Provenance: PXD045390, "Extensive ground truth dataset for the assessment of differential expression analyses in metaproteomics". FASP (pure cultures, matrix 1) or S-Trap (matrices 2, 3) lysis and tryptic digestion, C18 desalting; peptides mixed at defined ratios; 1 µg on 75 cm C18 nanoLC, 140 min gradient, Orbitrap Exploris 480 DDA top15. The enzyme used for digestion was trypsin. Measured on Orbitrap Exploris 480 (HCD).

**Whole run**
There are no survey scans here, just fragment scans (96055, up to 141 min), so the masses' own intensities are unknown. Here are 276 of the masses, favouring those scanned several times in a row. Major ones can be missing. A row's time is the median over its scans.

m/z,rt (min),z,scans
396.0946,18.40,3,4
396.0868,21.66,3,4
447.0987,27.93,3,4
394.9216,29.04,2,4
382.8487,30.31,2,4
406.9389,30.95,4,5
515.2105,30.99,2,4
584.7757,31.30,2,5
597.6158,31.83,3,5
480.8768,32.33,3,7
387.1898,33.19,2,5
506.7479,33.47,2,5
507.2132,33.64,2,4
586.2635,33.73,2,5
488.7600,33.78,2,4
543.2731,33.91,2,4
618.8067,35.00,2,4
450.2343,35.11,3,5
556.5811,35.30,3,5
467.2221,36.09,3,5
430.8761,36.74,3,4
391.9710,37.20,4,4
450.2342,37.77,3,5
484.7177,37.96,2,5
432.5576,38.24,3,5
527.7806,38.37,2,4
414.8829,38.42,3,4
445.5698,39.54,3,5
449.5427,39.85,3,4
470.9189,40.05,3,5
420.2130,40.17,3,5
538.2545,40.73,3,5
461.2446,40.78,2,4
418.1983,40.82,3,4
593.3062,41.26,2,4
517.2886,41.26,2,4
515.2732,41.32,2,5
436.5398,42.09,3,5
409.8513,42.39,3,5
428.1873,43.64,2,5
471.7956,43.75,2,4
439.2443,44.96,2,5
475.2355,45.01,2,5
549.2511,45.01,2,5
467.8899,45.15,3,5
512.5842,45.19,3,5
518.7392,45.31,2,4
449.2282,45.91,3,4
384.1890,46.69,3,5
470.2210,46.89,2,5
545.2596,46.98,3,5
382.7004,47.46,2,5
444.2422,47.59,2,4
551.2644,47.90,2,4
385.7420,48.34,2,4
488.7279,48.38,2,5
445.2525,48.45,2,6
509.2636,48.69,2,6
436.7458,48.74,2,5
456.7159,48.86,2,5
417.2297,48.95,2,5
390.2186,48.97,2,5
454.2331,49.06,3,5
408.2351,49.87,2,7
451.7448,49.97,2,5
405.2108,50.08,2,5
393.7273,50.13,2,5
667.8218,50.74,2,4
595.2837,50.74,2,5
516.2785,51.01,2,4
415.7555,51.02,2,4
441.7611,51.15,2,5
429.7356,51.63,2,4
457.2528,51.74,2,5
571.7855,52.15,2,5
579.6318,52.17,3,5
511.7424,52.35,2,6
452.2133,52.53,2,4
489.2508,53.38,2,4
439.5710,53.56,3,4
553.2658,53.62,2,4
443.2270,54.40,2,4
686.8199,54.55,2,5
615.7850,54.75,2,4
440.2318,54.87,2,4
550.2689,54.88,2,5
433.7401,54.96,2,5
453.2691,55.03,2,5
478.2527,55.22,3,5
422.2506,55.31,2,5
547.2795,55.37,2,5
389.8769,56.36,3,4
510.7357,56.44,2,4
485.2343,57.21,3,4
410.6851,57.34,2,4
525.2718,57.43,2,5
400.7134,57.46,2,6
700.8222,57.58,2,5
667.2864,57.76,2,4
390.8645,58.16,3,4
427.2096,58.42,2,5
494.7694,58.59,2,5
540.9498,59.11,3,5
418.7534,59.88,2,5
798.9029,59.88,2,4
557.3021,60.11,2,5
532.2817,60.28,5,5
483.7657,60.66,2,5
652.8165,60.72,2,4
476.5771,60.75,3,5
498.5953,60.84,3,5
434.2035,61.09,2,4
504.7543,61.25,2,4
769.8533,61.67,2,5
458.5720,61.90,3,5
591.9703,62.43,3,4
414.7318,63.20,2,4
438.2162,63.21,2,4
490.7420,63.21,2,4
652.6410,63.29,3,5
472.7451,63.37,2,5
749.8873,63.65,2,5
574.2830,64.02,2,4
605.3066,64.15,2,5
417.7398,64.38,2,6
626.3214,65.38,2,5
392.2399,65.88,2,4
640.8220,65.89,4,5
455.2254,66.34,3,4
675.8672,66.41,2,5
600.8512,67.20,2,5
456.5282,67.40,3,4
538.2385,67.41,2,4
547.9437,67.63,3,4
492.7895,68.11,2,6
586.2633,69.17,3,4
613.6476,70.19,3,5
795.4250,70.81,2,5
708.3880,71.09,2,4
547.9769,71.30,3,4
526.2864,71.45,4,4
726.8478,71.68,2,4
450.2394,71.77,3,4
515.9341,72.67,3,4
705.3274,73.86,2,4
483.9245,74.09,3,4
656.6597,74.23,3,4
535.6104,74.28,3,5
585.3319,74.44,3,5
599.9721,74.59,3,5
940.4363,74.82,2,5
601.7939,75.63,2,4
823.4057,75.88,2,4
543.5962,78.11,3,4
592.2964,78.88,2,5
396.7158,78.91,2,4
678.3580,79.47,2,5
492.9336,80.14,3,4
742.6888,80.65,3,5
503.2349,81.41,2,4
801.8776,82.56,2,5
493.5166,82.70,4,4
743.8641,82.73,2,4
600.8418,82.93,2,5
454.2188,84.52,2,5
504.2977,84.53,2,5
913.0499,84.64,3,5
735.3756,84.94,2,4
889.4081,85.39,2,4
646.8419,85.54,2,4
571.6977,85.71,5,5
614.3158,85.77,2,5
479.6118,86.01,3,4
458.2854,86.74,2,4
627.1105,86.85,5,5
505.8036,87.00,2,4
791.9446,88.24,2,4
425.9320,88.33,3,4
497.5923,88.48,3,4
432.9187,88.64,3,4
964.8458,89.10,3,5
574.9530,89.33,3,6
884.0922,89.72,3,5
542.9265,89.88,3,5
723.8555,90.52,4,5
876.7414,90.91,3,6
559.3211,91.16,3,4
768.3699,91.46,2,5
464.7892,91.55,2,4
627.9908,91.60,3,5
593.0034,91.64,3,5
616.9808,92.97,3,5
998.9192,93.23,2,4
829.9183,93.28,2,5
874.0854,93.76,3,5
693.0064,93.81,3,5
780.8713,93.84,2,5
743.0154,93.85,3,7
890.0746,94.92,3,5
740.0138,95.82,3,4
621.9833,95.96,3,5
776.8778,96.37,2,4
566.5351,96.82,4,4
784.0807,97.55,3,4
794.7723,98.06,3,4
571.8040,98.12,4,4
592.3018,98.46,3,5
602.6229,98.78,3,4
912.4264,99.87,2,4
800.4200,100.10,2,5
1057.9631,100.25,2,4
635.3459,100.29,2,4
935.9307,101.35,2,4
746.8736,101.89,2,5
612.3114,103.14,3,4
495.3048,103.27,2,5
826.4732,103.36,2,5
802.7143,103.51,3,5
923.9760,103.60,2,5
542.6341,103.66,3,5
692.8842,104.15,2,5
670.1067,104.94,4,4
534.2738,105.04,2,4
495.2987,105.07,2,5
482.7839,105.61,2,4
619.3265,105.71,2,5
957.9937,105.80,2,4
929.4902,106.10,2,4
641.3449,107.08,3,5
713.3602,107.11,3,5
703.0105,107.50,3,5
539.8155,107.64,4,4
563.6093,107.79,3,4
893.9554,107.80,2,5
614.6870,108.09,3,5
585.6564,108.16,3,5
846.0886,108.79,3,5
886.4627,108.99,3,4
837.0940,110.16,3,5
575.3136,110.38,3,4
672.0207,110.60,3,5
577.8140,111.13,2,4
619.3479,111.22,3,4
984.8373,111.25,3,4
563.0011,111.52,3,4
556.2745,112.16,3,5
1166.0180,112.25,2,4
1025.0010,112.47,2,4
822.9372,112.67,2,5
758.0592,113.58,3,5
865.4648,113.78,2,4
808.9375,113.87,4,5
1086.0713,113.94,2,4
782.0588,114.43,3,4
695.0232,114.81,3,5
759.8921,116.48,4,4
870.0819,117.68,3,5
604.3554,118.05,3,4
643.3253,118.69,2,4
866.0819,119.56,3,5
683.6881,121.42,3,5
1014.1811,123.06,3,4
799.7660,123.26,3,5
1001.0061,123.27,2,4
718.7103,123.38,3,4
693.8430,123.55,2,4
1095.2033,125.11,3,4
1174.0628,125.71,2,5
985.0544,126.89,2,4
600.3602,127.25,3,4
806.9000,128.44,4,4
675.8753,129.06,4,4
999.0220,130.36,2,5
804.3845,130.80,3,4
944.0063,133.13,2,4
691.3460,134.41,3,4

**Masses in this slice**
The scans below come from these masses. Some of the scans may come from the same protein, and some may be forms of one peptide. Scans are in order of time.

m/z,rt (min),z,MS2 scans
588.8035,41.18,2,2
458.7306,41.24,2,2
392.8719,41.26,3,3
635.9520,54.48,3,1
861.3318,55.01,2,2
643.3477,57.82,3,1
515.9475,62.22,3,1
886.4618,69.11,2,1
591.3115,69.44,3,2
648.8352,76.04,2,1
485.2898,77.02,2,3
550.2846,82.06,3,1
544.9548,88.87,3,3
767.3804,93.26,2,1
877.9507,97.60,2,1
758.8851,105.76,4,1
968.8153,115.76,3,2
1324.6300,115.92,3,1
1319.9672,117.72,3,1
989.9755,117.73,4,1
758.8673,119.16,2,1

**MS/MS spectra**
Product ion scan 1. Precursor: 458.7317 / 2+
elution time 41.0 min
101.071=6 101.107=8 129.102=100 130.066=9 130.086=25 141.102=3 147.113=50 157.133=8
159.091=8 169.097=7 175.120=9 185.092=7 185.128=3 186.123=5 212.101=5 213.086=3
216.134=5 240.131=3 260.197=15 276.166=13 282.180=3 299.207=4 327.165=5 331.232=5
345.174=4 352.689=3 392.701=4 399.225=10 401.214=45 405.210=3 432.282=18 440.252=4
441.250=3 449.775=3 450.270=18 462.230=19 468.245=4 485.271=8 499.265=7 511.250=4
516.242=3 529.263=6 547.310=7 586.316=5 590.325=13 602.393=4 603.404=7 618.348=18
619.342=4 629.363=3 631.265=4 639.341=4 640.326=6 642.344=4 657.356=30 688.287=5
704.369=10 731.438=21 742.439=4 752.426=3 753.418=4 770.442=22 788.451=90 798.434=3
ID: DPNKGETR
Certainty: 0.90
Source protein: Aspartyl/glutamyl-tRNA(Asn/Gln) amidotransferase subunit B (gatB, Q1MHI9, Rhizobium johnstonii)
Fragment assignments: 101.107 imm. K; 175.120 y1; 185.092 a2; 213.086 b2; 276.166 y2; 352.689 y6(2+); 392.701 y7-NH3(2+); 401.214 y7(2+); 405.210 y3; 462.230 y4; 590.325 y5; 704.369 y6

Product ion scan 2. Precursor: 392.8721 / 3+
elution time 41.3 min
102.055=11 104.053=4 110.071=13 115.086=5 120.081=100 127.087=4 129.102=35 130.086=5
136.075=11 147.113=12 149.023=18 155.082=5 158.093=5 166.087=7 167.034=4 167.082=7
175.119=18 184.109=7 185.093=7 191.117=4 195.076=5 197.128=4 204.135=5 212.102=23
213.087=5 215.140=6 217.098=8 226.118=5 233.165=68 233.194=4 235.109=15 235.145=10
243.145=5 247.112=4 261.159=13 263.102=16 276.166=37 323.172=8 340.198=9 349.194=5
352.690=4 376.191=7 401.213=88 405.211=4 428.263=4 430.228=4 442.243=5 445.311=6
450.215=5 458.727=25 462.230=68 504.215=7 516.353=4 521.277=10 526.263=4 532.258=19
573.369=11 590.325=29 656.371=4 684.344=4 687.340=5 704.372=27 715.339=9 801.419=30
Relative to scan 1, this peptide measures about 260.15 Da heavier. Recurring here: scan 1's y1, y2, y3, y4, y5, y6, y6(2+) and y7(2+).
ID: LFDPNKGETR
Certainty: 0.99
Source protein: Aspartyl/glutamyl-tRNA(Asn/Gln) amidotransferase subunit B (gatB, Q1MHI9, Rhizobium johnstonii)
Fragment assignments: 102.055 imm. E; 120.081 imm. F; 158.093 y1-NH3; 175.119 y1; 184.109 int(PN-CO); 185.093 int(DP-CO); 212.102 int(PN); 213.087 int(DP); 233.165 a2; 235.109 int(FD-CO); 243.145 b2-H2O; 261.159 b2; 263.102 int(FD); 276.166 y2; 340.198 int(PNK); 352.690 y6(2+); 376.191 b3; 401.213 y7(2+); 405.211 y3; 450.215 y8-NH3(2+); 458.727 y8(2+); 462.230 y4; 526.263 int(PNKGE); 532.258 y9(2+); 590.325 y5; 687.340 y6-NH3; 704.372 y6; 801.419 y7
Likely also present: VM(ox)EQVGAGIKK, charge 3, m/z 392.55; its peaks: 147.113 y1; 247.112 b2; 445.311 y4; 504.215 b4; 516.353 y5; 573.369 y6

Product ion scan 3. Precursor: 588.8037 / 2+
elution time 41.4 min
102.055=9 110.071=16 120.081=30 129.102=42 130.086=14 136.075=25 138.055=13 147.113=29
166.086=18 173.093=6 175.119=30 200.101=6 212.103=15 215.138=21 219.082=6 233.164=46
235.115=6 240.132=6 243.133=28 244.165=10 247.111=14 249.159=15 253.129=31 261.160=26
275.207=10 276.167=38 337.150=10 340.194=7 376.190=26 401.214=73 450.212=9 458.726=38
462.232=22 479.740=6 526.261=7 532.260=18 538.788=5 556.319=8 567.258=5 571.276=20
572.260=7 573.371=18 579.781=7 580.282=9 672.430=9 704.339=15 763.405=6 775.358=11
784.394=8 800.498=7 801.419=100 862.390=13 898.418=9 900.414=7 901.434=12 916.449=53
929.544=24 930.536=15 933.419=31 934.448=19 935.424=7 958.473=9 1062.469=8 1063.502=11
The same neutral mass as scan 2, at another charge and at about the same time. Recurring here: scan 2's b3, y1, y2, y4, y7, y7(2+), y8(2+) and y9(2+).
ID: LFDPNKGETR
Certainty: 0.99
Source protein: Aspartyl/glutamyl-tRNA(Asn/Gln) amidotransferase subunit B (gatB, Q1MHI9, Rhizobium johnstonii)
Fragment assignments: 102.055 imm. E; 120.081 imm. F; 175.119 y1; 212.103 int(PN); 233.164 a2; 261.160 b2; 276.167 y2; 376.190 b3; 401.214 y7(2+); 450.212 y8-NH3(2+); 458.726 y8(2+); 462.232 y4; 526.261 int(PNKGE); 532.260 y9(2+); 580.282 precursor-NH3(2+); 784.394 y7-NH3; 801.419 y7; 901.434 b8; 916.449 y8; 1063.502 y9

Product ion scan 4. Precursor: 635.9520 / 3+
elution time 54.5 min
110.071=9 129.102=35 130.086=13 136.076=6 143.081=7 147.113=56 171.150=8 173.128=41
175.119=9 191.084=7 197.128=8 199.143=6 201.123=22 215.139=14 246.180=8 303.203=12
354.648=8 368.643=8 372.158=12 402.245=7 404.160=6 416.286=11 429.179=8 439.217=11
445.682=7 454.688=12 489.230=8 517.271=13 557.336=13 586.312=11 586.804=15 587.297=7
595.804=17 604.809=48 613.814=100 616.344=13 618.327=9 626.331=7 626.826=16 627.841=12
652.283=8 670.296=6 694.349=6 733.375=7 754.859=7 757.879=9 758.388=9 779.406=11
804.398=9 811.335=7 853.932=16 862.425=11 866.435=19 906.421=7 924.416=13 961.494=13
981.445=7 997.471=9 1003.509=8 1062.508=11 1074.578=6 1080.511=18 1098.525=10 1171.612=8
ID: SMHDQHATMSYVDLNR picked at isotope +1
Certainty: 0.99
Source protein: Aspartyl/glutamyl-tRNA(Asn/Gln) amidotransferase subunit B (gatB, Q1MHI9, Rhizobium johnstonii)
Fragment assignments: 110.071 imm. H; 136.076 imm. Y; 175.119 y1; 191.084 a2; 368.643 b6(2+); 402.245 y3; 404.160 b7(2+); 445.682 b8-H2O(2+); 454.688 b8(2+); 517.271 y4; 616.344 y5; 779.406 y6; 866.435 y7; 997.471 y8; 1080.511 y9-H2O; 1098.525 y9

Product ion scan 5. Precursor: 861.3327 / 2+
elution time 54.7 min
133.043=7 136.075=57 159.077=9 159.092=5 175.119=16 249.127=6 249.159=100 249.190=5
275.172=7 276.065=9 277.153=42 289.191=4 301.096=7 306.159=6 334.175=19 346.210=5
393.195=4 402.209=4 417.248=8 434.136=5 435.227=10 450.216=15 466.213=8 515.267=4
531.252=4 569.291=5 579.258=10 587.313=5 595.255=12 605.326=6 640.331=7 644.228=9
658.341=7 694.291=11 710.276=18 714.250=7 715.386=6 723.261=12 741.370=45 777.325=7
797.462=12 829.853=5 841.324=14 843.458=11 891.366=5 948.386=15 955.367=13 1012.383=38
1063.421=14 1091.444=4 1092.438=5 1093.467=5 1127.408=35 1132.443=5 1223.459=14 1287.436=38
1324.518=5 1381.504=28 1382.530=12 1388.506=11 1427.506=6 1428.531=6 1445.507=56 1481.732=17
ID: YLGTC(cam)DGNM(ox)DEGSMR
Certainty: 0.99
Source protein: Aspartyl/glutamyl-tRNA(Asn/Gln) amidotransferase subunit B (gatB, Q1MHI9, Rhizobium johnstonii)
Fragment assignments: 133.043 imm. C(cam); 136.075 imm. Y; 159.077 int(GT); 175.119 y1; 249.159 a2; 276.065 int(C(cam)D); 277.153 b2; 306.159 y2; 334.175 b3; 393.195 y3; 434.136 int(GTC(cam)D); 435.227 b4; 450.216 y4; 579.258 y5; 595.255 b5; 644.228 y11(2+); 694.291 y6; 710.276 b6; 714.250 y13-H2O(2+); 723.261 y13(2+); 777.325 y7-CH4SO; 841.324 y7; 891.366 y8-CH4SO; 948.386 y9-CH4SO; 955.367 y8; 1012.383 y9; 1063.421 y10-CH4SO; 1127.408 y10; 1287.436 y11; 1388.506 y12; 1427.506 y13-H2O; 1445.507 y13

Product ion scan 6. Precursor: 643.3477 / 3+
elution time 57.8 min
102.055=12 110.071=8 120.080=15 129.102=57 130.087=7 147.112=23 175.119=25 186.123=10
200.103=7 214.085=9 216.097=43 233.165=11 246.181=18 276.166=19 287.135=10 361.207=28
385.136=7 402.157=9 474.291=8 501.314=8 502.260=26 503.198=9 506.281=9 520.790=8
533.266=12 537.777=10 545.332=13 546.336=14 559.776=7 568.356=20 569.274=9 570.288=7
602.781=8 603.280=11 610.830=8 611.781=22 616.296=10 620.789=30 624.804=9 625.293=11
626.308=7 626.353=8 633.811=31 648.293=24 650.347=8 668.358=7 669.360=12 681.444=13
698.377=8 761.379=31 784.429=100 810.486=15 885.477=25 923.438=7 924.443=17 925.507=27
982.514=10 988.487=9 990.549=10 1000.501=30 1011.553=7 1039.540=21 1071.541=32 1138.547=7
ID: RQIGILEDGGKIDQETR
Certainty: 0.99
Source protein: Aspartyl/glutamyl-tRNA(Asn/Gln) amidotransferase subunit B (gatB, Q1MHI9, Rhizobium johnstonii)
Fragment assignments: 102.055 imm. E; 175.119 y1; 276.166 y2; 502.260 y9(2+); 533.266 y4; 559.776 y10(2+); 568.356 b5; 648.293 y5; 681.444 b6; 698.377 b13(2+); 761.379 y6; 810.486 b7; 925.507 b8; 982.514 b9; 1011.553 a10; 1039.540 b10
Likely also present: TNADTPADALAAR, charge 2, m/z 643.82; its peaks: 216.097 b2; 287.135 b3; 501.314 y5; 784.429 y8; 885.477 y9; 1000.501 y10; 1071.541 y11

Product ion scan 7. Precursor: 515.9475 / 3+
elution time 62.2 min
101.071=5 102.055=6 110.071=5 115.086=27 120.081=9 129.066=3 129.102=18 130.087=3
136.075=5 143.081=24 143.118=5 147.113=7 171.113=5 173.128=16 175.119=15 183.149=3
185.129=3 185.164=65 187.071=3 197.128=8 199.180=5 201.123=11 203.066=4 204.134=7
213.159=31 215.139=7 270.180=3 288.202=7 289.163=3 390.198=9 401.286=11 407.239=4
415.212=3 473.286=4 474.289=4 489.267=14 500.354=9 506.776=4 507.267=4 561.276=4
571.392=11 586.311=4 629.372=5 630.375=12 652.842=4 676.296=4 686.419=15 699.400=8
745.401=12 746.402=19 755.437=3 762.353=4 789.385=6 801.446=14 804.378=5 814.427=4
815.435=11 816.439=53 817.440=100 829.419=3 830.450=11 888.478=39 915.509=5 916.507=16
ID: QISQFKDPIVGEGK
Certainty: 0.90
Source protein: Aspartyl/glutamyl-tRNA(Asn/Gln) amidotransferase subunit B (gatB, Q1MHI9, Rhizobium johnstonii)
Fragment assignments: 101.071 a1; 102.055 imm. E; 120.081 imm. F; 129.102 y1-H2O; 130.087 y1-NH3; 147.113 y1; 204.134 y2; 390.198 y4; 415.212 b7-H2O(2+); 489.267 y5; 652.842 y12(2+); 699.400 y7; 814.427 y8; 829.419 b7-H2O

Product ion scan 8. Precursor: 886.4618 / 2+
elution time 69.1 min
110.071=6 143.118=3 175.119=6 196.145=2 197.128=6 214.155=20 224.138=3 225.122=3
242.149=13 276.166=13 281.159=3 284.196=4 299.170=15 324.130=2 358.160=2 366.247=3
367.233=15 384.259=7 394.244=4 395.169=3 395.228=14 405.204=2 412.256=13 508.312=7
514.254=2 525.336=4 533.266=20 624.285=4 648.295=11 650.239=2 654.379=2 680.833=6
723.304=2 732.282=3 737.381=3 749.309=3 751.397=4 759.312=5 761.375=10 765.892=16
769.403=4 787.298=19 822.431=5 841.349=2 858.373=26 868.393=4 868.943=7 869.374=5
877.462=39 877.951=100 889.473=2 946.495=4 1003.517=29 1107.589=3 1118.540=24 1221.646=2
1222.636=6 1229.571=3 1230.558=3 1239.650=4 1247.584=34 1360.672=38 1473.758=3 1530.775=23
Relative to scan 6, the neutral mass is about 156.11 Da lighter. Shared peaks include scan 6's y1, y2, y4, y5 and y6. Shifted by that mass: scan 6's b6 to 525.336 (b5 here), b7 to 654.379 (b6 here), b8 to 769.403 (b7 here).
ID: QIGILEDGGKIDQETR
Certainty: 0.99
Source protein: Aspartyl/glutamyl-tRNA(Asn/Gln) amidotransferase subunit B (gatB, Q1MHI9, Rhizobium johnstonii)
Fragment assignments: 175.119 y1; 214.155 a2; 224.138 b2-H2O; 225.122 b2-NH3; 242.149 b2; 276.166 y2; 281.159 b3-H2O; 284.196 int(IGI); 299.170 b3; 358.160 int(LED); 384.259 a4; 394.244 b4-H2O; 395.228 b4-NH3; 405.204 y3; 412.256 b4; 508.312 b5-NH3; 525.336 b5; 533.266 y4; 624.285 y11(2+); 648.295 y5; 654.379 b6; 680.833 y12(2+); 737.381 y13(2+); 751.397 b7-H2O; 761.375 y6; 765.892 y14(2+); 769.403 b7; 822.431 y15(2+); 877.462 precursor-H2O(2+); 877.951 precursor-NH3(2+); 889.473 y7; 946.495 y8; 1003.517 y9; 1107.589 b11-NH3; 1118.540 y10; 1221.646 b12-H2O; 1222.636 b12-NH3; 1229.571 y11-H2O; 1230.558 y11-NH3; 1239.650 b12; 1247.584 y11; 1360.672 y12; 1473.758 y13; 1530.775 y14

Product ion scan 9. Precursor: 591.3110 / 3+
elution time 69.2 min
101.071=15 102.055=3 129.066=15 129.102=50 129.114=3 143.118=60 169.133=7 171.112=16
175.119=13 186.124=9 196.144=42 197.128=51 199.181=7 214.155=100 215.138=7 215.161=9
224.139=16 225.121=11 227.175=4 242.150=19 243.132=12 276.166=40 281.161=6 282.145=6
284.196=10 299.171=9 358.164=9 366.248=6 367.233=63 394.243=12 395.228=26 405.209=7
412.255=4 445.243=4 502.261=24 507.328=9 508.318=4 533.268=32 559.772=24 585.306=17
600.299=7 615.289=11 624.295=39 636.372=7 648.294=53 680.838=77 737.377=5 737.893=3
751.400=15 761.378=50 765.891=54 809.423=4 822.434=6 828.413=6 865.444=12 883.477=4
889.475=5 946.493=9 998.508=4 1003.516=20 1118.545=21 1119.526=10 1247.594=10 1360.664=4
The same neutral mass as scan 8, in a different charge state and at about the same time. The peaks in common include that scan's y10, y11, y11(2+), y12, y12(2+), y13(2+), y14(2+) and y15(2+).
ID: QIGILEDGGKIDQETR
Certainty: 0.99
Source protein: Aspartyl/glutamyl-tRNA(Asn/Gln) amidotransferase subunit B (gatB, Q1MHI9, Rhizobium johnstonii)
Fragment assignments: 101.071 a1; 102.055 imm. E; 129.114 imm. R; 143.118 int(IG-CO); 171.112 int(IG); 175.119 y1; 186.124 int(GK); 199.181 int(IL-CO); 214.155 a2; 215.138 int(LE-CO); 224.139 b2-H2O; 225.121 b2-NH3; 227.175 int(IL); 242.150 b2; 243.132 int(LE); 276.166 y2; 281.161 b3-H2O; 282.145 b3-NH3; 284.196 int(IGI); 299.171 b3; 394.243 b4-H2O; 395.228 b4-NH3; 405.209 y3; 412.255 b4; 445.243 y7(2+); 502.261 y9(2+); 507.328 b5-H2O; 533.268 y4; 559.772 y10(2+); 585.306 precursor-H2O(3+); 615.289 y11-H2O(2+); 624.295 y11(2+); 636.372 b6-H2O; 648.294 y5; 680.838 y12(2+); 737.377 y13(2+); 751.400 b7-H2O; 761.378 y6; 765.891 y14(2+); 822.434 y15(2+); 865.444 b9-H2O; 889.475 y7; 946.493 y8; 1003.516 y9; 1118.545 y10; 1247.594 y11; 1360.664 y12

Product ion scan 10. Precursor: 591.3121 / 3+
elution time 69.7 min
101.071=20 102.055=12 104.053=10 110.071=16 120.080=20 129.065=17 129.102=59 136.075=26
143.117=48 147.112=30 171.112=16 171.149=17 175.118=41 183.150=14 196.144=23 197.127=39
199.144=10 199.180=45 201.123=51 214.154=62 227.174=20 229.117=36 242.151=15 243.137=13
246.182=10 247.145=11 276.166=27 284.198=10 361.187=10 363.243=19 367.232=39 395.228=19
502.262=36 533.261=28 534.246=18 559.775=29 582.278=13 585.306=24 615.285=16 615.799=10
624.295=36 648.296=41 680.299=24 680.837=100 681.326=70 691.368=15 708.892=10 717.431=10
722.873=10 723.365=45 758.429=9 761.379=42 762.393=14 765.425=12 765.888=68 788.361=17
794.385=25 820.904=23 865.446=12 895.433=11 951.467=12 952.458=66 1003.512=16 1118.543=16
The same precursor as scan 9 and at about the same time. Shared peaks include that scan's y6, y9, y9(2+), y10, y10(2+), y11(2+), y12(2+) and y14(2+).
ID: QIGILEDGGKIDQETR
Certainty: 0.99
Source protein: Aspartyl/glutamyl-tRNA(Asn/Gln) amidotransferase subunit B (gatB, Q1MHI9, Rhizobium johnstonii)
Fragment assignments: 101.071 a1; 102.055 imm. E; 175.118 y1; 214.154 a2; 242.151 b2; 276.166 y2; 284.198 int(IGI); 395.228 b4-NH3; 502.262 y9(2+); 533.261 y4; 559.775 y10(2+); 585.306 precursor-H2O(3+); 615.285 y11-H2O(2+); 624.295 y11(2+); 648.296 y5; 680.837 y12(2+); 761.379 y6; 765.888 y14(2+); 865.446 b9-H2O; 1003.512 y9; 1118.543 y10

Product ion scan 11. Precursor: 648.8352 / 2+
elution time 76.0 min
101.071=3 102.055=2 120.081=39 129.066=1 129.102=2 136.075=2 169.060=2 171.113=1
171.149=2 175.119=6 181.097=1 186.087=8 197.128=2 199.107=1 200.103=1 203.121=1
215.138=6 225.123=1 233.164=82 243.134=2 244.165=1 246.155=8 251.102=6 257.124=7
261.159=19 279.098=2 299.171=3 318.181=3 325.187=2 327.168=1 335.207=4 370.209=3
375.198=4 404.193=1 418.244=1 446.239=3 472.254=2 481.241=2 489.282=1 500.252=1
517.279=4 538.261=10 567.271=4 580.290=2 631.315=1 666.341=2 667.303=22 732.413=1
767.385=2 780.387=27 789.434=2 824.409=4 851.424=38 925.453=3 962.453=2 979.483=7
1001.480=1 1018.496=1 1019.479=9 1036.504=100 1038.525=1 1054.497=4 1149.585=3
ID: FIGQAIEYEAR
Certainty: 0.99
Source protein: Aspartyl/glutamyl-tRNA(Asn/Gln) amidotransferase subunit B (gatB, Q1MHI9, Rhizobium johnstonii)
Fragment assignments: 101.071 imm. Q; 102.055 imm. E; 120.081 imm. F; 136.075 imm. Y; 171.113 int(IG); 175.119 y1; 186.087 int(GQ); 200.103 int(QA); 233.164 a2; 246.155 y2; 257.124 int(GQA); 261.159 b2; 299.171 int(IGQ); 318.181 b3; 370.209 int(IGQA); 375.198 y3; 418.244 a4; 446.239 b4; 481.241 y8-H2O(2+); 489.282 a5; 500.252 b5-NH3; 517.279 b5; 538.261 y4; 667.303 y5; 780.387 y6; 851.424 y7; 962.453 y8-NH3; 979.483 y8; 1018.496 y9-H2O; 1019.479 y9-NH3; 1036.504 y9; 1149.585 y10
Likely also present: EIETGTVFMNR, charge 2, m/z 648.82; its peaks: 243.134 b2; 567.271 y4; 666.341 y5; 767.385 y6; 824.409 y7; 925.453 y8; 1054.497 y9

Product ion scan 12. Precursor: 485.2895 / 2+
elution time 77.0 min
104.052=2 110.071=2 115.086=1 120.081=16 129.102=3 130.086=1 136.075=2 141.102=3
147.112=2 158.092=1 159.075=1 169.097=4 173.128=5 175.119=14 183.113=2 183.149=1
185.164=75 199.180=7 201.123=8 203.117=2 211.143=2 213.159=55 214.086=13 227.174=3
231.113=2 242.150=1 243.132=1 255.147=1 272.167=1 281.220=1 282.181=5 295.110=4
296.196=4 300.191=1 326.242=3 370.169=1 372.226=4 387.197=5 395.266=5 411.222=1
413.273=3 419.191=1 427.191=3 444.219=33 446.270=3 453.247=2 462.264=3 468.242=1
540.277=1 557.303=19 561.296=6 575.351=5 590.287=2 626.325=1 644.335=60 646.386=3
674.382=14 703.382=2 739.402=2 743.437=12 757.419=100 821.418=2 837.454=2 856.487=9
ID: IVISLGPDR
Certainty: 0.99
Source protein: Aspartyl/glutamyl-tRNA(Asn/Gln) amidotransferase subunit B (gatB, Q1MHI9, Rhizobium johnstonii)
Fragment assignments: 158.092 y1-NH3; 173.128 int(IS-CO); 175.119 y1; 183.113 int(IS-H2O); 185.164 a2; 201.123 int(IS); 213.159 b2; 282.181 int(VIS-H2O); 300.191 int(VIS); 326.242 b3; 370.169 y3-NH3; 387.197 y3; 395.266 b4-H2O; 413.273 b4; 427.191 y4-NH3; 444.219 y4; 540.277 y5-NH3; 557.303 y5; 626.325 y6-H2O; 644.335 y6; 739.402 y7-H2O; 757.419 y7; 856.487 y8
Likely also present: FM(ox)IDALSR, charge 2, m/z 484.75; its peaks: 295.110 b2; 446.270 y4; 561.296 y5; 674.382 y6; 821.418 y7

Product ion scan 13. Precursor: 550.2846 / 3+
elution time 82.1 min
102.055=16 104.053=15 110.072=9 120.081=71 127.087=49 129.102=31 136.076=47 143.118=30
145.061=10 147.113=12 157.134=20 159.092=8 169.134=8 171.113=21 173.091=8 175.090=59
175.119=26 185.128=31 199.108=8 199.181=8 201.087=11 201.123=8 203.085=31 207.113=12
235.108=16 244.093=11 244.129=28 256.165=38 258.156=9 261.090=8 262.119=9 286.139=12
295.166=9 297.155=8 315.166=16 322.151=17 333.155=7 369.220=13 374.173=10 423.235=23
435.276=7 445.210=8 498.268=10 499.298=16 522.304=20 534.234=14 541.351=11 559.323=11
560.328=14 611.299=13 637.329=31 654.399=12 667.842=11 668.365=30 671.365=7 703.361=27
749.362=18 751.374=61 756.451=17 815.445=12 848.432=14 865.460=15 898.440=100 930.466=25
ID: SGVALMEIVSKPDM(ox)R
Certainty: 0.99
Source protein: Aspartyl/glutamyl-tRNA(Asn/Gln) amidotransferase subunit B (gatB, Q1MHI9, Rhizobium johnstonii)
Fragment assignments: 102.055 imm. E; 104.053 imm. M; 145.061 b2; 175.119 y1; 244.129 b3; 258.156 y2-CH4SO; 297.155 b4-H2O; 315.166 b4; 322.151 y2; 534.234 y4; 611.299 y10(2+); 667.842 y11(2+); 671.365 y12-CH4SO(2+); 703.361 y12(2+); 749.362 y6; 848.432 y7
Likely also present: AMFNDVTFR, charge 2, m/z 550.76; its peaks: 203.085 b2; 423.235 y3; 522.304 y4; 637.329 y5; 751.374 y6; 898.440 y7

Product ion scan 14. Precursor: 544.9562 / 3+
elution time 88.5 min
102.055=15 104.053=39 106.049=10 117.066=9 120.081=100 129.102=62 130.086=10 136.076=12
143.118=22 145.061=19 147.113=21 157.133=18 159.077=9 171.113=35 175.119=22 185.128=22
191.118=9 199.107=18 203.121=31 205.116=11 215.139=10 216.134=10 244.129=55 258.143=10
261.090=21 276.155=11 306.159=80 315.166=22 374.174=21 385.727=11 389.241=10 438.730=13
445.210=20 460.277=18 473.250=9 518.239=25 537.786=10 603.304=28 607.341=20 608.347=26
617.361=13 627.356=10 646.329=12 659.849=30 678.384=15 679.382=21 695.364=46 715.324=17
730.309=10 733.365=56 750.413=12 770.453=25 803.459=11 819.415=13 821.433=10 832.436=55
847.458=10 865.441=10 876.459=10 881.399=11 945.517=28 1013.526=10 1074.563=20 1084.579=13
Relative to scan 13, this peptide measures about 15.99 Da lighter. Shared peaks include that scan's b2, b3, b4 and y1. Moved by the same mass, divided by the ion's charge: that scan's y2 to 306.159, y4 to 518.239, y6 to 733.365, y7 to 832.436, y10(2+) to 603.304.
ID: SGVALMEIVSKPDMR
Certainty: 0.99
Source protein: Aspartyl/glutamyl-tRNA(Asn/Gln) amidotransferase subunit B (gatB, Q1MHI9, Rhizobium johnstonii)
Fragment assignments: 102.055 imm. E; 104.053 imm. M; 117.066 a2; 143.118 int(VA-CO); 145.061 b2; 157.133 int(AL-CO); 171.113 int(VA); 175.119 y1; 185.128 int(AL); 216.134 a3; 244.129 b3; 261.090 int(ME); 306.159 y2; 315.166 b4; 374.174 int(LME); 445.210 int(ALME); 518.239 y4; 537.786 y9(2+); 603.304 y10(2+); 646.329 y5; 659.849 y11(2+); 695.364 y12(2+); 733.365 y6; 832.436 y7; 945.517 y8; 1074.563 y9

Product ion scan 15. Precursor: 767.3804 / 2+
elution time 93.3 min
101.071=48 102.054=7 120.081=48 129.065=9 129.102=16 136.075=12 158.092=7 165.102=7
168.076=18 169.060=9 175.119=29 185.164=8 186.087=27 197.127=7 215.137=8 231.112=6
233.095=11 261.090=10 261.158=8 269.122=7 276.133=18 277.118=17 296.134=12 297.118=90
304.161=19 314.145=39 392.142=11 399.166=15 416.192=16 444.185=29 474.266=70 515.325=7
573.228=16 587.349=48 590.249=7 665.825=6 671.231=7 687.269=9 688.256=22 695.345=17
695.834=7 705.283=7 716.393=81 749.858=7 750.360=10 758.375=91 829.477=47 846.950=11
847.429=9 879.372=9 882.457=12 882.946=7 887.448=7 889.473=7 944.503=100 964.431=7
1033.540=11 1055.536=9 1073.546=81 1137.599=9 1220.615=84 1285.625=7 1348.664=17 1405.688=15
ID: QGQFEDIEIGIER
Certainty: 0.99
Source protein: Aspartyl/glutamyl-tRNA(Asn/Gln) amidotransferase subunit B (gatB, Q1MHI9, Rhizobium johnstonii)
Fragment assignments: 101.071 a1; 102.054 imm. E; 120.081 imm. F; 158.092 a2; 168.076 b2-H2O; 169.060 b2-NH3; 175.119 y1; 186.087 b2; 276.133 int(QF); 277.118 int(FE); 296.134 b3-H2O; 297.118 b3-NH3; 304.161 y2; 314.145 b3; 392.142 int(FED); 444.185 b4-NH3; 474.266 y4; 573.228 b5-NH3; 587.349 y5; 590.249 b5; 687.269 b6-H2O; 688.256 b6-NH3; 705.283 b6; 716.393 y6; 758.375 precursor-H2O(2+); 829.477 y7; 944.503 y8; 1055.536 y9-H2O; 1073.546 y9; 1220.615 y10; 1348.664 y11; 1405.688 y12

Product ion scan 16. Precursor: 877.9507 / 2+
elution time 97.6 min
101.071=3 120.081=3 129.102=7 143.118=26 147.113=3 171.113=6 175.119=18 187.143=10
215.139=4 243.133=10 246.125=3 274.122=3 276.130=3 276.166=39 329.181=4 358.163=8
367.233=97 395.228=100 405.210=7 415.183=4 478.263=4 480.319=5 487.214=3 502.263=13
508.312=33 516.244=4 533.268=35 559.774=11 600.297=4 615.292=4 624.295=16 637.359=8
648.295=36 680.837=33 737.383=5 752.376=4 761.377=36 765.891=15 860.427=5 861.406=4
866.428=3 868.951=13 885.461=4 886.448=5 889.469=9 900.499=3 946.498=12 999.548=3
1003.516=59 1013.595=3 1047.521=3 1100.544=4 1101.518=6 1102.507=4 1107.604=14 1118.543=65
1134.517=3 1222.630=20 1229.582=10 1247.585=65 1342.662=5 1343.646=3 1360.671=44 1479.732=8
Compared with scan 8, the neutral mass is about 17.02 Da lighter. Shared peaks include that scan's y9, y10, y11, y11(2+), y12, y12(2+), y13(2+) and y14(2+). Moved by the same mass: scan 8's b4 to 395.228, b5 to 508.312, b6 to 637.359, b7 to 752.376, b12 to 1222.630.
ID: (pyro)-QIGILEDGGKIDQETR
Certainty: 0.99
Source protein: Aspartyl/glutamyl-tRNA(Asn/Gln) amidotransferase subunit B (gatB, Q1MHI9, Rhizobium johnstonii)
Fragment assignments: 101.071 imm. Q; 143.118 int(IG-CO); 171.113 int(IG); 175.119 y1; 215.139 int(LE-CO); 243.133 int(LE); 276.166 y2; 358.163 int(LED); 367.233 a4; 395.228 b4; 405.210 y3; 415.183 int(LEDG); 480.319 a5; 502.263 y9(2+); 508.312 b5; 516.244 y4-NH3; 533.268 y4; 559.774 y10(2+); 615.292 y11-H2O(2+); 624.295 y11(2+); 637.359 b6; 648.295 y5; 680.837 y12(2+); 737.383 y13(2+); 752.376 b7; 761.377 y6; 765.891 y14(2+); 866.428 b9; 868.951 precursor-H2O(2+); 889.469 y7; 946.498 y8; 1003.516 y9; 1101.518 y10-NH3; 1107.604 b11; 1118.543 y10; 1222.630 b12; 1229.582 y11-H2O; 1247.585 y11; 1342.662 y12-H2O; 1343.646 y12-NH3; 1360.671 y12; 1479.732 b14

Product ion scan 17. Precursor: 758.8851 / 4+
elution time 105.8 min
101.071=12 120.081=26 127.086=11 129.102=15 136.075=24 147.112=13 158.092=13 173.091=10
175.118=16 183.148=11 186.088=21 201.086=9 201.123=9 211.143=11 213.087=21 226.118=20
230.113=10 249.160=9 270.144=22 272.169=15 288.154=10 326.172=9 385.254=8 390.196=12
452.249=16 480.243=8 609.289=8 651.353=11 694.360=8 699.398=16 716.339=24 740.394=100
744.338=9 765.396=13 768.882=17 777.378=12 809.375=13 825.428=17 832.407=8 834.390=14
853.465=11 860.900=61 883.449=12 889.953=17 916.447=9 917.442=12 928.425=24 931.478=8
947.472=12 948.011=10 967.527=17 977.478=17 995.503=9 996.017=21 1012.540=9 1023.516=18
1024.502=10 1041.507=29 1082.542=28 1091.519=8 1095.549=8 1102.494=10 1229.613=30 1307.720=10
ID: KNYFYPDLPQGYQISQFKDPIVGEGK picked at isotope +1
Certainty: 0.90
Source protein: Aspartyl/glutamyl-tRNA(Asn/Gln) amidotransferase subunit B (gatB, Q1MHI9, Rhizobium johnstonii)
Fragment assignments: 101.071 imm. Q; 120.081 imm. F; 129.102 y1-H2O; 136.075 imm. Y; 147.112 y1; 226.118 b2-NH3; 326.172 int(PDL); 390.196 y4; 699.398 y7; 716.339 b5; 740.394 y20(3+); 883.449 y16(2+); 928.425 b7; 947.472 y17(2+); 996.017 y18(2+); 1041.507 b8

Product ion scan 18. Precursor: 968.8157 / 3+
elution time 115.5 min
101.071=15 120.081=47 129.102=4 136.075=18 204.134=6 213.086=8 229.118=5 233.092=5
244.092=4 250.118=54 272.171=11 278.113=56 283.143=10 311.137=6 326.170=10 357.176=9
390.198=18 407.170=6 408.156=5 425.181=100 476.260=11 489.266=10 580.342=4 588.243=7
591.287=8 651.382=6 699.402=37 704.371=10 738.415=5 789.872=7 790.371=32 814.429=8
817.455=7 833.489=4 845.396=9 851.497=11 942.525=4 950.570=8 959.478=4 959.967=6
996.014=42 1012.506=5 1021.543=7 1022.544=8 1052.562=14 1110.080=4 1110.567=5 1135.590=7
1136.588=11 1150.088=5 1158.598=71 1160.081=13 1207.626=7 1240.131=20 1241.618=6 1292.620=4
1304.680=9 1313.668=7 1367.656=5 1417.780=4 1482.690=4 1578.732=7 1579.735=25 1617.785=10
ID: NYFYPDLPQGYQISQFKDPIVGEGK picked at isotope +1
Certainty: 0.99
Source protein: Aspartyl/glutamyl-tRNA(Asn/Gln) amidotransferase subunit B (gatB, Q1MHI9, Rhizobium johnstonii)
Fragment assignments: 101.071 imm. Q; 120.081 imm. F; 129.102 y1-H2O; 136.075 imm. Y; 204.134 y2; 213.086 int(PD); 229.118 int(DL); 244.092 int(GEG); 250.118 a2; 278.113 b2; 283.143 int(YF-CO); 311.137 int(YF); 326.170 int(PDL); 390.198 y4; 407.170 b3-H2O; 408.156 b3-NH3; 425.181 b3; 489.266 y5; 588.243 b4; 699.402 y7; 814.429 y8; 942.525 y9; 996.014 y18(2+); 1052.562 y19(2+); 1110.080 y20(2+); 1150.088 y21-NH3(2+); 1158.598 y21(2+); 1240.131 y22(2+); 1304.680 y12; 1313.668 y23(2+)

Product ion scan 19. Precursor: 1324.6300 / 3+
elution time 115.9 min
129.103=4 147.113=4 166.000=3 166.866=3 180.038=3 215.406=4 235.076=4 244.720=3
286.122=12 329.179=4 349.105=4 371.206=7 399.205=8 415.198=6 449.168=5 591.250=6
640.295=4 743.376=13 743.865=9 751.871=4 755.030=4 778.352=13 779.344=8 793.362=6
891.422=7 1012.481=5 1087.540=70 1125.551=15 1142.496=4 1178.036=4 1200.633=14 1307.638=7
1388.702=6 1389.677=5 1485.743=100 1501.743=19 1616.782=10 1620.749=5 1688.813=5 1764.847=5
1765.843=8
ID: LFSGASTEFGKPQNSNVSM(ox)VDAAMPGMLPVINEEC(cam)VK picked at isotope +1
Certainty: 0.85
Source protein: Aspartyl/glutamyl-tRNA(Asn/Gln) amidotransferase subunit B (gatB, Q1MHI9, Rhizobium johnstonii)
Fragment assignments: 129.103 y1-H2O; 147.113 y1; 235.076 int(SM(ox)); 286.122 int(MPG); 399.205 int(PGML); 449.168 int(SM(ox)VD); 743.376 y13(2+); 778.352 y6; 793.362 b8; 891.422 y7; 1087.540 y9; 1125.551 b11; 1178.036 b23(2+); 1200.633 y10; 1388.702 y12; 1485.743 y13; 1616.782 y14; 1764.847 b17; 1765.843 b17 M+1

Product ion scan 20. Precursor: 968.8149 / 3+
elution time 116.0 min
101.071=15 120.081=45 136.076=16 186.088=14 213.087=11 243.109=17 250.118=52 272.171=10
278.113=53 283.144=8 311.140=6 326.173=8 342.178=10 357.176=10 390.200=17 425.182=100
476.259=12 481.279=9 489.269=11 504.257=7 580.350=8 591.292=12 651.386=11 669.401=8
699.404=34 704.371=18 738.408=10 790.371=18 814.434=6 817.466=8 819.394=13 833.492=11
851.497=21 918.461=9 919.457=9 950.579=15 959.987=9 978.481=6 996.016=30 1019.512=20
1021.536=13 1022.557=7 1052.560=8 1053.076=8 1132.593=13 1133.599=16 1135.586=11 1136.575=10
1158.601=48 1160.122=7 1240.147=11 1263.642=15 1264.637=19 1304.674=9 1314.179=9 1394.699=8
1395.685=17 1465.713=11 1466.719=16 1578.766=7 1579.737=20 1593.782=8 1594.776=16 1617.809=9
ID: NYFYPDLPQGYQISQFKDPIVGEGK picked at isotope +1
Certainty: 0.90
Source protein: Aspartyl/glutamyl-tRNA(Asn/Gln) amidotransferase subunit B (gatB, Q1MHI9, Rhizobium johnstonii)
Fragment assignments: 101.071 imm. Q; 120.081 imm. F; 136.076 imm. Y; 186.088 int(QG); 213.087 int(PD); 250.118 a2; 278.113 b2; 283.144 int(YF-CO); 311.140 int(YF); 326.173 int(PDL); 390.200 y4; 425.182 b3; 489.269 y5; 699.404 y7; 814.434 y8; 996.016 y18(2+); 1052.560 y19(2+); 1158.601 y21(2+); 1240.147 y22(2+); 1304.674 y12

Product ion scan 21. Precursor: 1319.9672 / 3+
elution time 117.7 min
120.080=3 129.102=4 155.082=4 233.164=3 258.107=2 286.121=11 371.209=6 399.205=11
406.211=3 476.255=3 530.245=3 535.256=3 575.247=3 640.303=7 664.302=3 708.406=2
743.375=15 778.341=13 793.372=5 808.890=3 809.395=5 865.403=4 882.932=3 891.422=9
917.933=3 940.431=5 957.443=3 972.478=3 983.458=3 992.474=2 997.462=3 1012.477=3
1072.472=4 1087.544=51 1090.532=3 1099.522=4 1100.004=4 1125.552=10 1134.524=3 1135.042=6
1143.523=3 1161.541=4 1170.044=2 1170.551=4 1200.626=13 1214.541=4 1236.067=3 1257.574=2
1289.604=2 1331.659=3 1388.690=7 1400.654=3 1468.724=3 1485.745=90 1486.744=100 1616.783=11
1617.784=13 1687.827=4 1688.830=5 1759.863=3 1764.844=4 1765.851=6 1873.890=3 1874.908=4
ID: LFSGASTEFGKPQNSNVSMVDAAMPGMLPVINEEC(cam)VK picked at isotope +3
Certainty: 0.90
Source protein: Aspartyl/glutamyl-tRNA(Asn/Gln) amidotransferase subunit B (gatB, Q1MHI9, Rhizobium johnstonii)
Fragment assignments: 120.080 imm. F; 129.102 y1-H2O; 155.082 int(PG); 233.164 a2; 258.107 int(DAA); 286.121 int(MPG); 399.205 int(PGML); 406.211 y3; 476.255 b5; 535.256 y4; 640.303 int(PQNSNV); 664.302 y5; 743.375 y13(2+); 778.341 y6; 793.372 b8; 808.890 y14(2+); 809.395 y14(2+) M+1; 882.932 b17(2+); 891.422 y7; 917.933 b18-NH3(2+); 940.431 b9; 972.478 y8-H2O; 983.458 b19-NH3(2+); 997.462 b10; 1087.544 y9; 1125.552 b11; 1134.524 b22(2+); 1161.541 b23-NH3(2+); 1170.044 b23(2+); 1170.551 b23(2+) M+1; 1200.626 y10; 1331.659 y11; 1388.690 y12; 1468.724 y13-NH3; 1485.745 y13; 1486.744 y13 M+1; 1616.783 y14; 1617.784 y14 M+1; 1687.827 y15; 1688.830 y15 M+1; 1764.844 b17; 1765.851 b17 M+1; 1873.890 y17; 1874.908 y17 M+1

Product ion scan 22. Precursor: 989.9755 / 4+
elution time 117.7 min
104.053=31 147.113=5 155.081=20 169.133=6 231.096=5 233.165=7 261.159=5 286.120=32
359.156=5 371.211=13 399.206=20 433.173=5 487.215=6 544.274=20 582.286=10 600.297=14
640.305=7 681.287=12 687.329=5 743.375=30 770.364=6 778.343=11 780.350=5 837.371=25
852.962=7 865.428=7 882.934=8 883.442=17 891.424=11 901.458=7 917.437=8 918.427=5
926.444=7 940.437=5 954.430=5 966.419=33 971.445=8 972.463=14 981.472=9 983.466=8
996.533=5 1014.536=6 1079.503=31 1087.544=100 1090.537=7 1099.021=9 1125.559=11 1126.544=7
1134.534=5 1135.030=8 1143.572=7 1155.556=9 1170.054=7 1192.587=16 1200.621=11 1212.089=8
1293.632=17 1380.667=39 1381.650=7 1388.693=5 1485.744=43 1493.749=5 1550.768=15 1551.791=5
ID: LFSGASTEFGKPQNSNVSMVDAAMPGMLPVINEEC(cam)VK picked at isotope +2
Certainty: 0.90
Source protein: Aspartyl/glutamyl-tRNA(Asn/Gln) amidotransferase subunit B (gatB, Q1MHI9, Rhizobium johnstonii)
Fragment assignments: 104.053 imm. M; 147.113 y1; 155.081 int(PG); 231.096 int(TE); 233.165 a2; 261.159 b2; 286.120 int(MPG); 399.206 int(PGML); 433.173 int(SMVD); 544.274 y9(2+); 640.305 int(PQNSNV); 743.375 y13(2+); 778.343 y6; 882.934 b17(2+); 883.442 b17(2+) M+1; 891.424 y7; 917.437 b18-H2O(2+); 926.444 b18(2+); 940.437 b9; 1087.544 y9; 1099.021 b21(2+); 1125.559 b11; 1134.534 b22(2+); 1135.030 b22(2+) M+1; 1170.054 b23(2+); 1200.621 y10; 1388.693 y12; 1485.744 y13

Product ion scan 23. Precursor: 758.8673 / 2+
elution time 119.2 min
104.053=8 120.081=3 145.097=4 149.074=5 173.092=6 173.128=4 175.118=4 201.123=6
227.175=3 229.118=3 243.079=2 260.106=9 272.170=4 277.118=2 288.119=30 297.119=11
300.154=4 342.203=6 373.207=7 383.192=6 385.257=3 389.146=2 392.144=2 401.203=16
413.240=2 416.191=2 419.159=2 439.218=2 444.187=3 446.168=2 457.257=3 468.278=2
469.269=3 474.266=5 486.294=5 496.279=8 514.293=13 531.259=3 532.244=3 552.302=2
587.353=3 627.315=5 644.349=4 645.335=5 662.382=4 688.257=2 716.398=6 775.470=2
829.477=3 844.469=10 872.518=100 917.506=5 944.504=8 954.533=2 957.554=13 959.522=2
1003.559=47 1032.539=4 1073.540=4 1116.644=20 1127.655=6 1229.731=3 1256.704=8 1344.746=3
Against scan 15, this peptide measures about 17.03 Da lighter. The peaks in common include that scan's y1, y4, y5, y6, y7, y8 and y9. Moved by the same mass: that scan's b3 to 297.119, b6 to 688.257.
ID: (pyro)-QGQFEDIEIGIER
Certainty: 0.90
Source protein: Aspartyl/glutamyl-tRNA(Asn/Gln) amidotransferase subunit B (gatB, Q1MHI9, Rhizobium johnstonii)
Fragment assignments: 120.081 imm. F; 175.118 y1; 297.119 b3; 416.191 a4; 444.187 b4; 474.266 y4; 587.353 y5; 688.257 b6; 716.398 y6; 829.477 y7; 944.504 y8; 1073.540 y9
Likely also present: MQEGILSLMQLPR, charge 2, m/z 758.40; its peaks: 260.106 b2; 272.170 y2; 385.257 y3; 389.146 b3; 446.168 b4; 844.469 y7; 957.554 y8; 1127.655 y10; 1256.704 y11

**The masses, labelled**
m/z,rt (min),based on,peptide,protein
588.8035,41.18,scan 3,LFDPNKGETR,gatB
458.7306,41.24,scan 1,DPNKGETR,gatB
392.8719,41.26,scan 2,LFDPNKGETR,gatB
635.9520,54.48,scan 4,SMHDQHATMSYVDLNR picked at isotope +1,gatB
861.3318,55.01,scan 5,YLGTC(cam)DGNM(ox)DEGSMR,gatB
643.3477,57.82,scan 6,RQIGILEDGGKIDQETR,gatB
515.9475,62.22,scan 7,QISQFKDPIVGEGK,gatB
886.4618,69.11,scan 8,QIGILEDGGKIDQETR,gatB
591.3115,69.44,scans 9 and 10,QIGILEDGGKIDQETR,gatB
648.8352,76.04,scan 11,FIGQAIEYEAR,gatB
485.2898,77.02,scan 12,IVISLGPDR,gatB
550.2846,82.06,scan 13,SGVALMEIVSKPDM(ox)R,gatB
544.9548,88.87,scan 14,SGVALMEIVSKPDMR,gatB
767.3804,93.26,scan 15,QGQFEDIEIGIER,gatB
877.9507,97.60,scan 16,(pyro)-QIGILEDGGKIDQETR,gatB
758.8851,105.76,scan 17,KNYFYPDLPQGYQISQFKDPIVGEGK picked at isotope +1,gatB
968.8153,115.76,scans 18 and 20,NYFYPDLPQGYQISQFKDPIVGEGK picked at isotope +1,gatB
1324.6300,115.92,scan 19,LFSGASTEFGKPQNSNVSM(ox)VDAAMPGMLPVINEEC(cam)VK picked at isotope +1,gatB
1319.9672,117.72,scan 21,LFSGASTEFGKPQNSNVSMVDAAMPGMLPVINEEC(cam)VK picked at isotope +3,gatB
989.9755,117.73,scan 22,LFSGASTEFGKPQNSNVSMVDAAMPGMLPVINEEC(cam)VK picked at isotope +2,gatB
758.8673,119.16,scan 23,(pyro)-QGQFEDIEIGIER,gatB

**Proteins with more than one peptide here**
- Scans 1, 2, 3, 4, 5, 6, 7, 8, 9, 10, 11, 12, 13, 14, 15, 16, 17, 18, 19, 20, 21, 22 and 23: 14 peptides of Aspartyl/glutamyl-tRNA(Asn/Gln) amidotransferase subunit B (gatB, Q1MHI9, Rhizobium johnstonii). These scans cover residues 40-76, 98-145, 155-185, 203-217 and 245-282 of its 500 residues.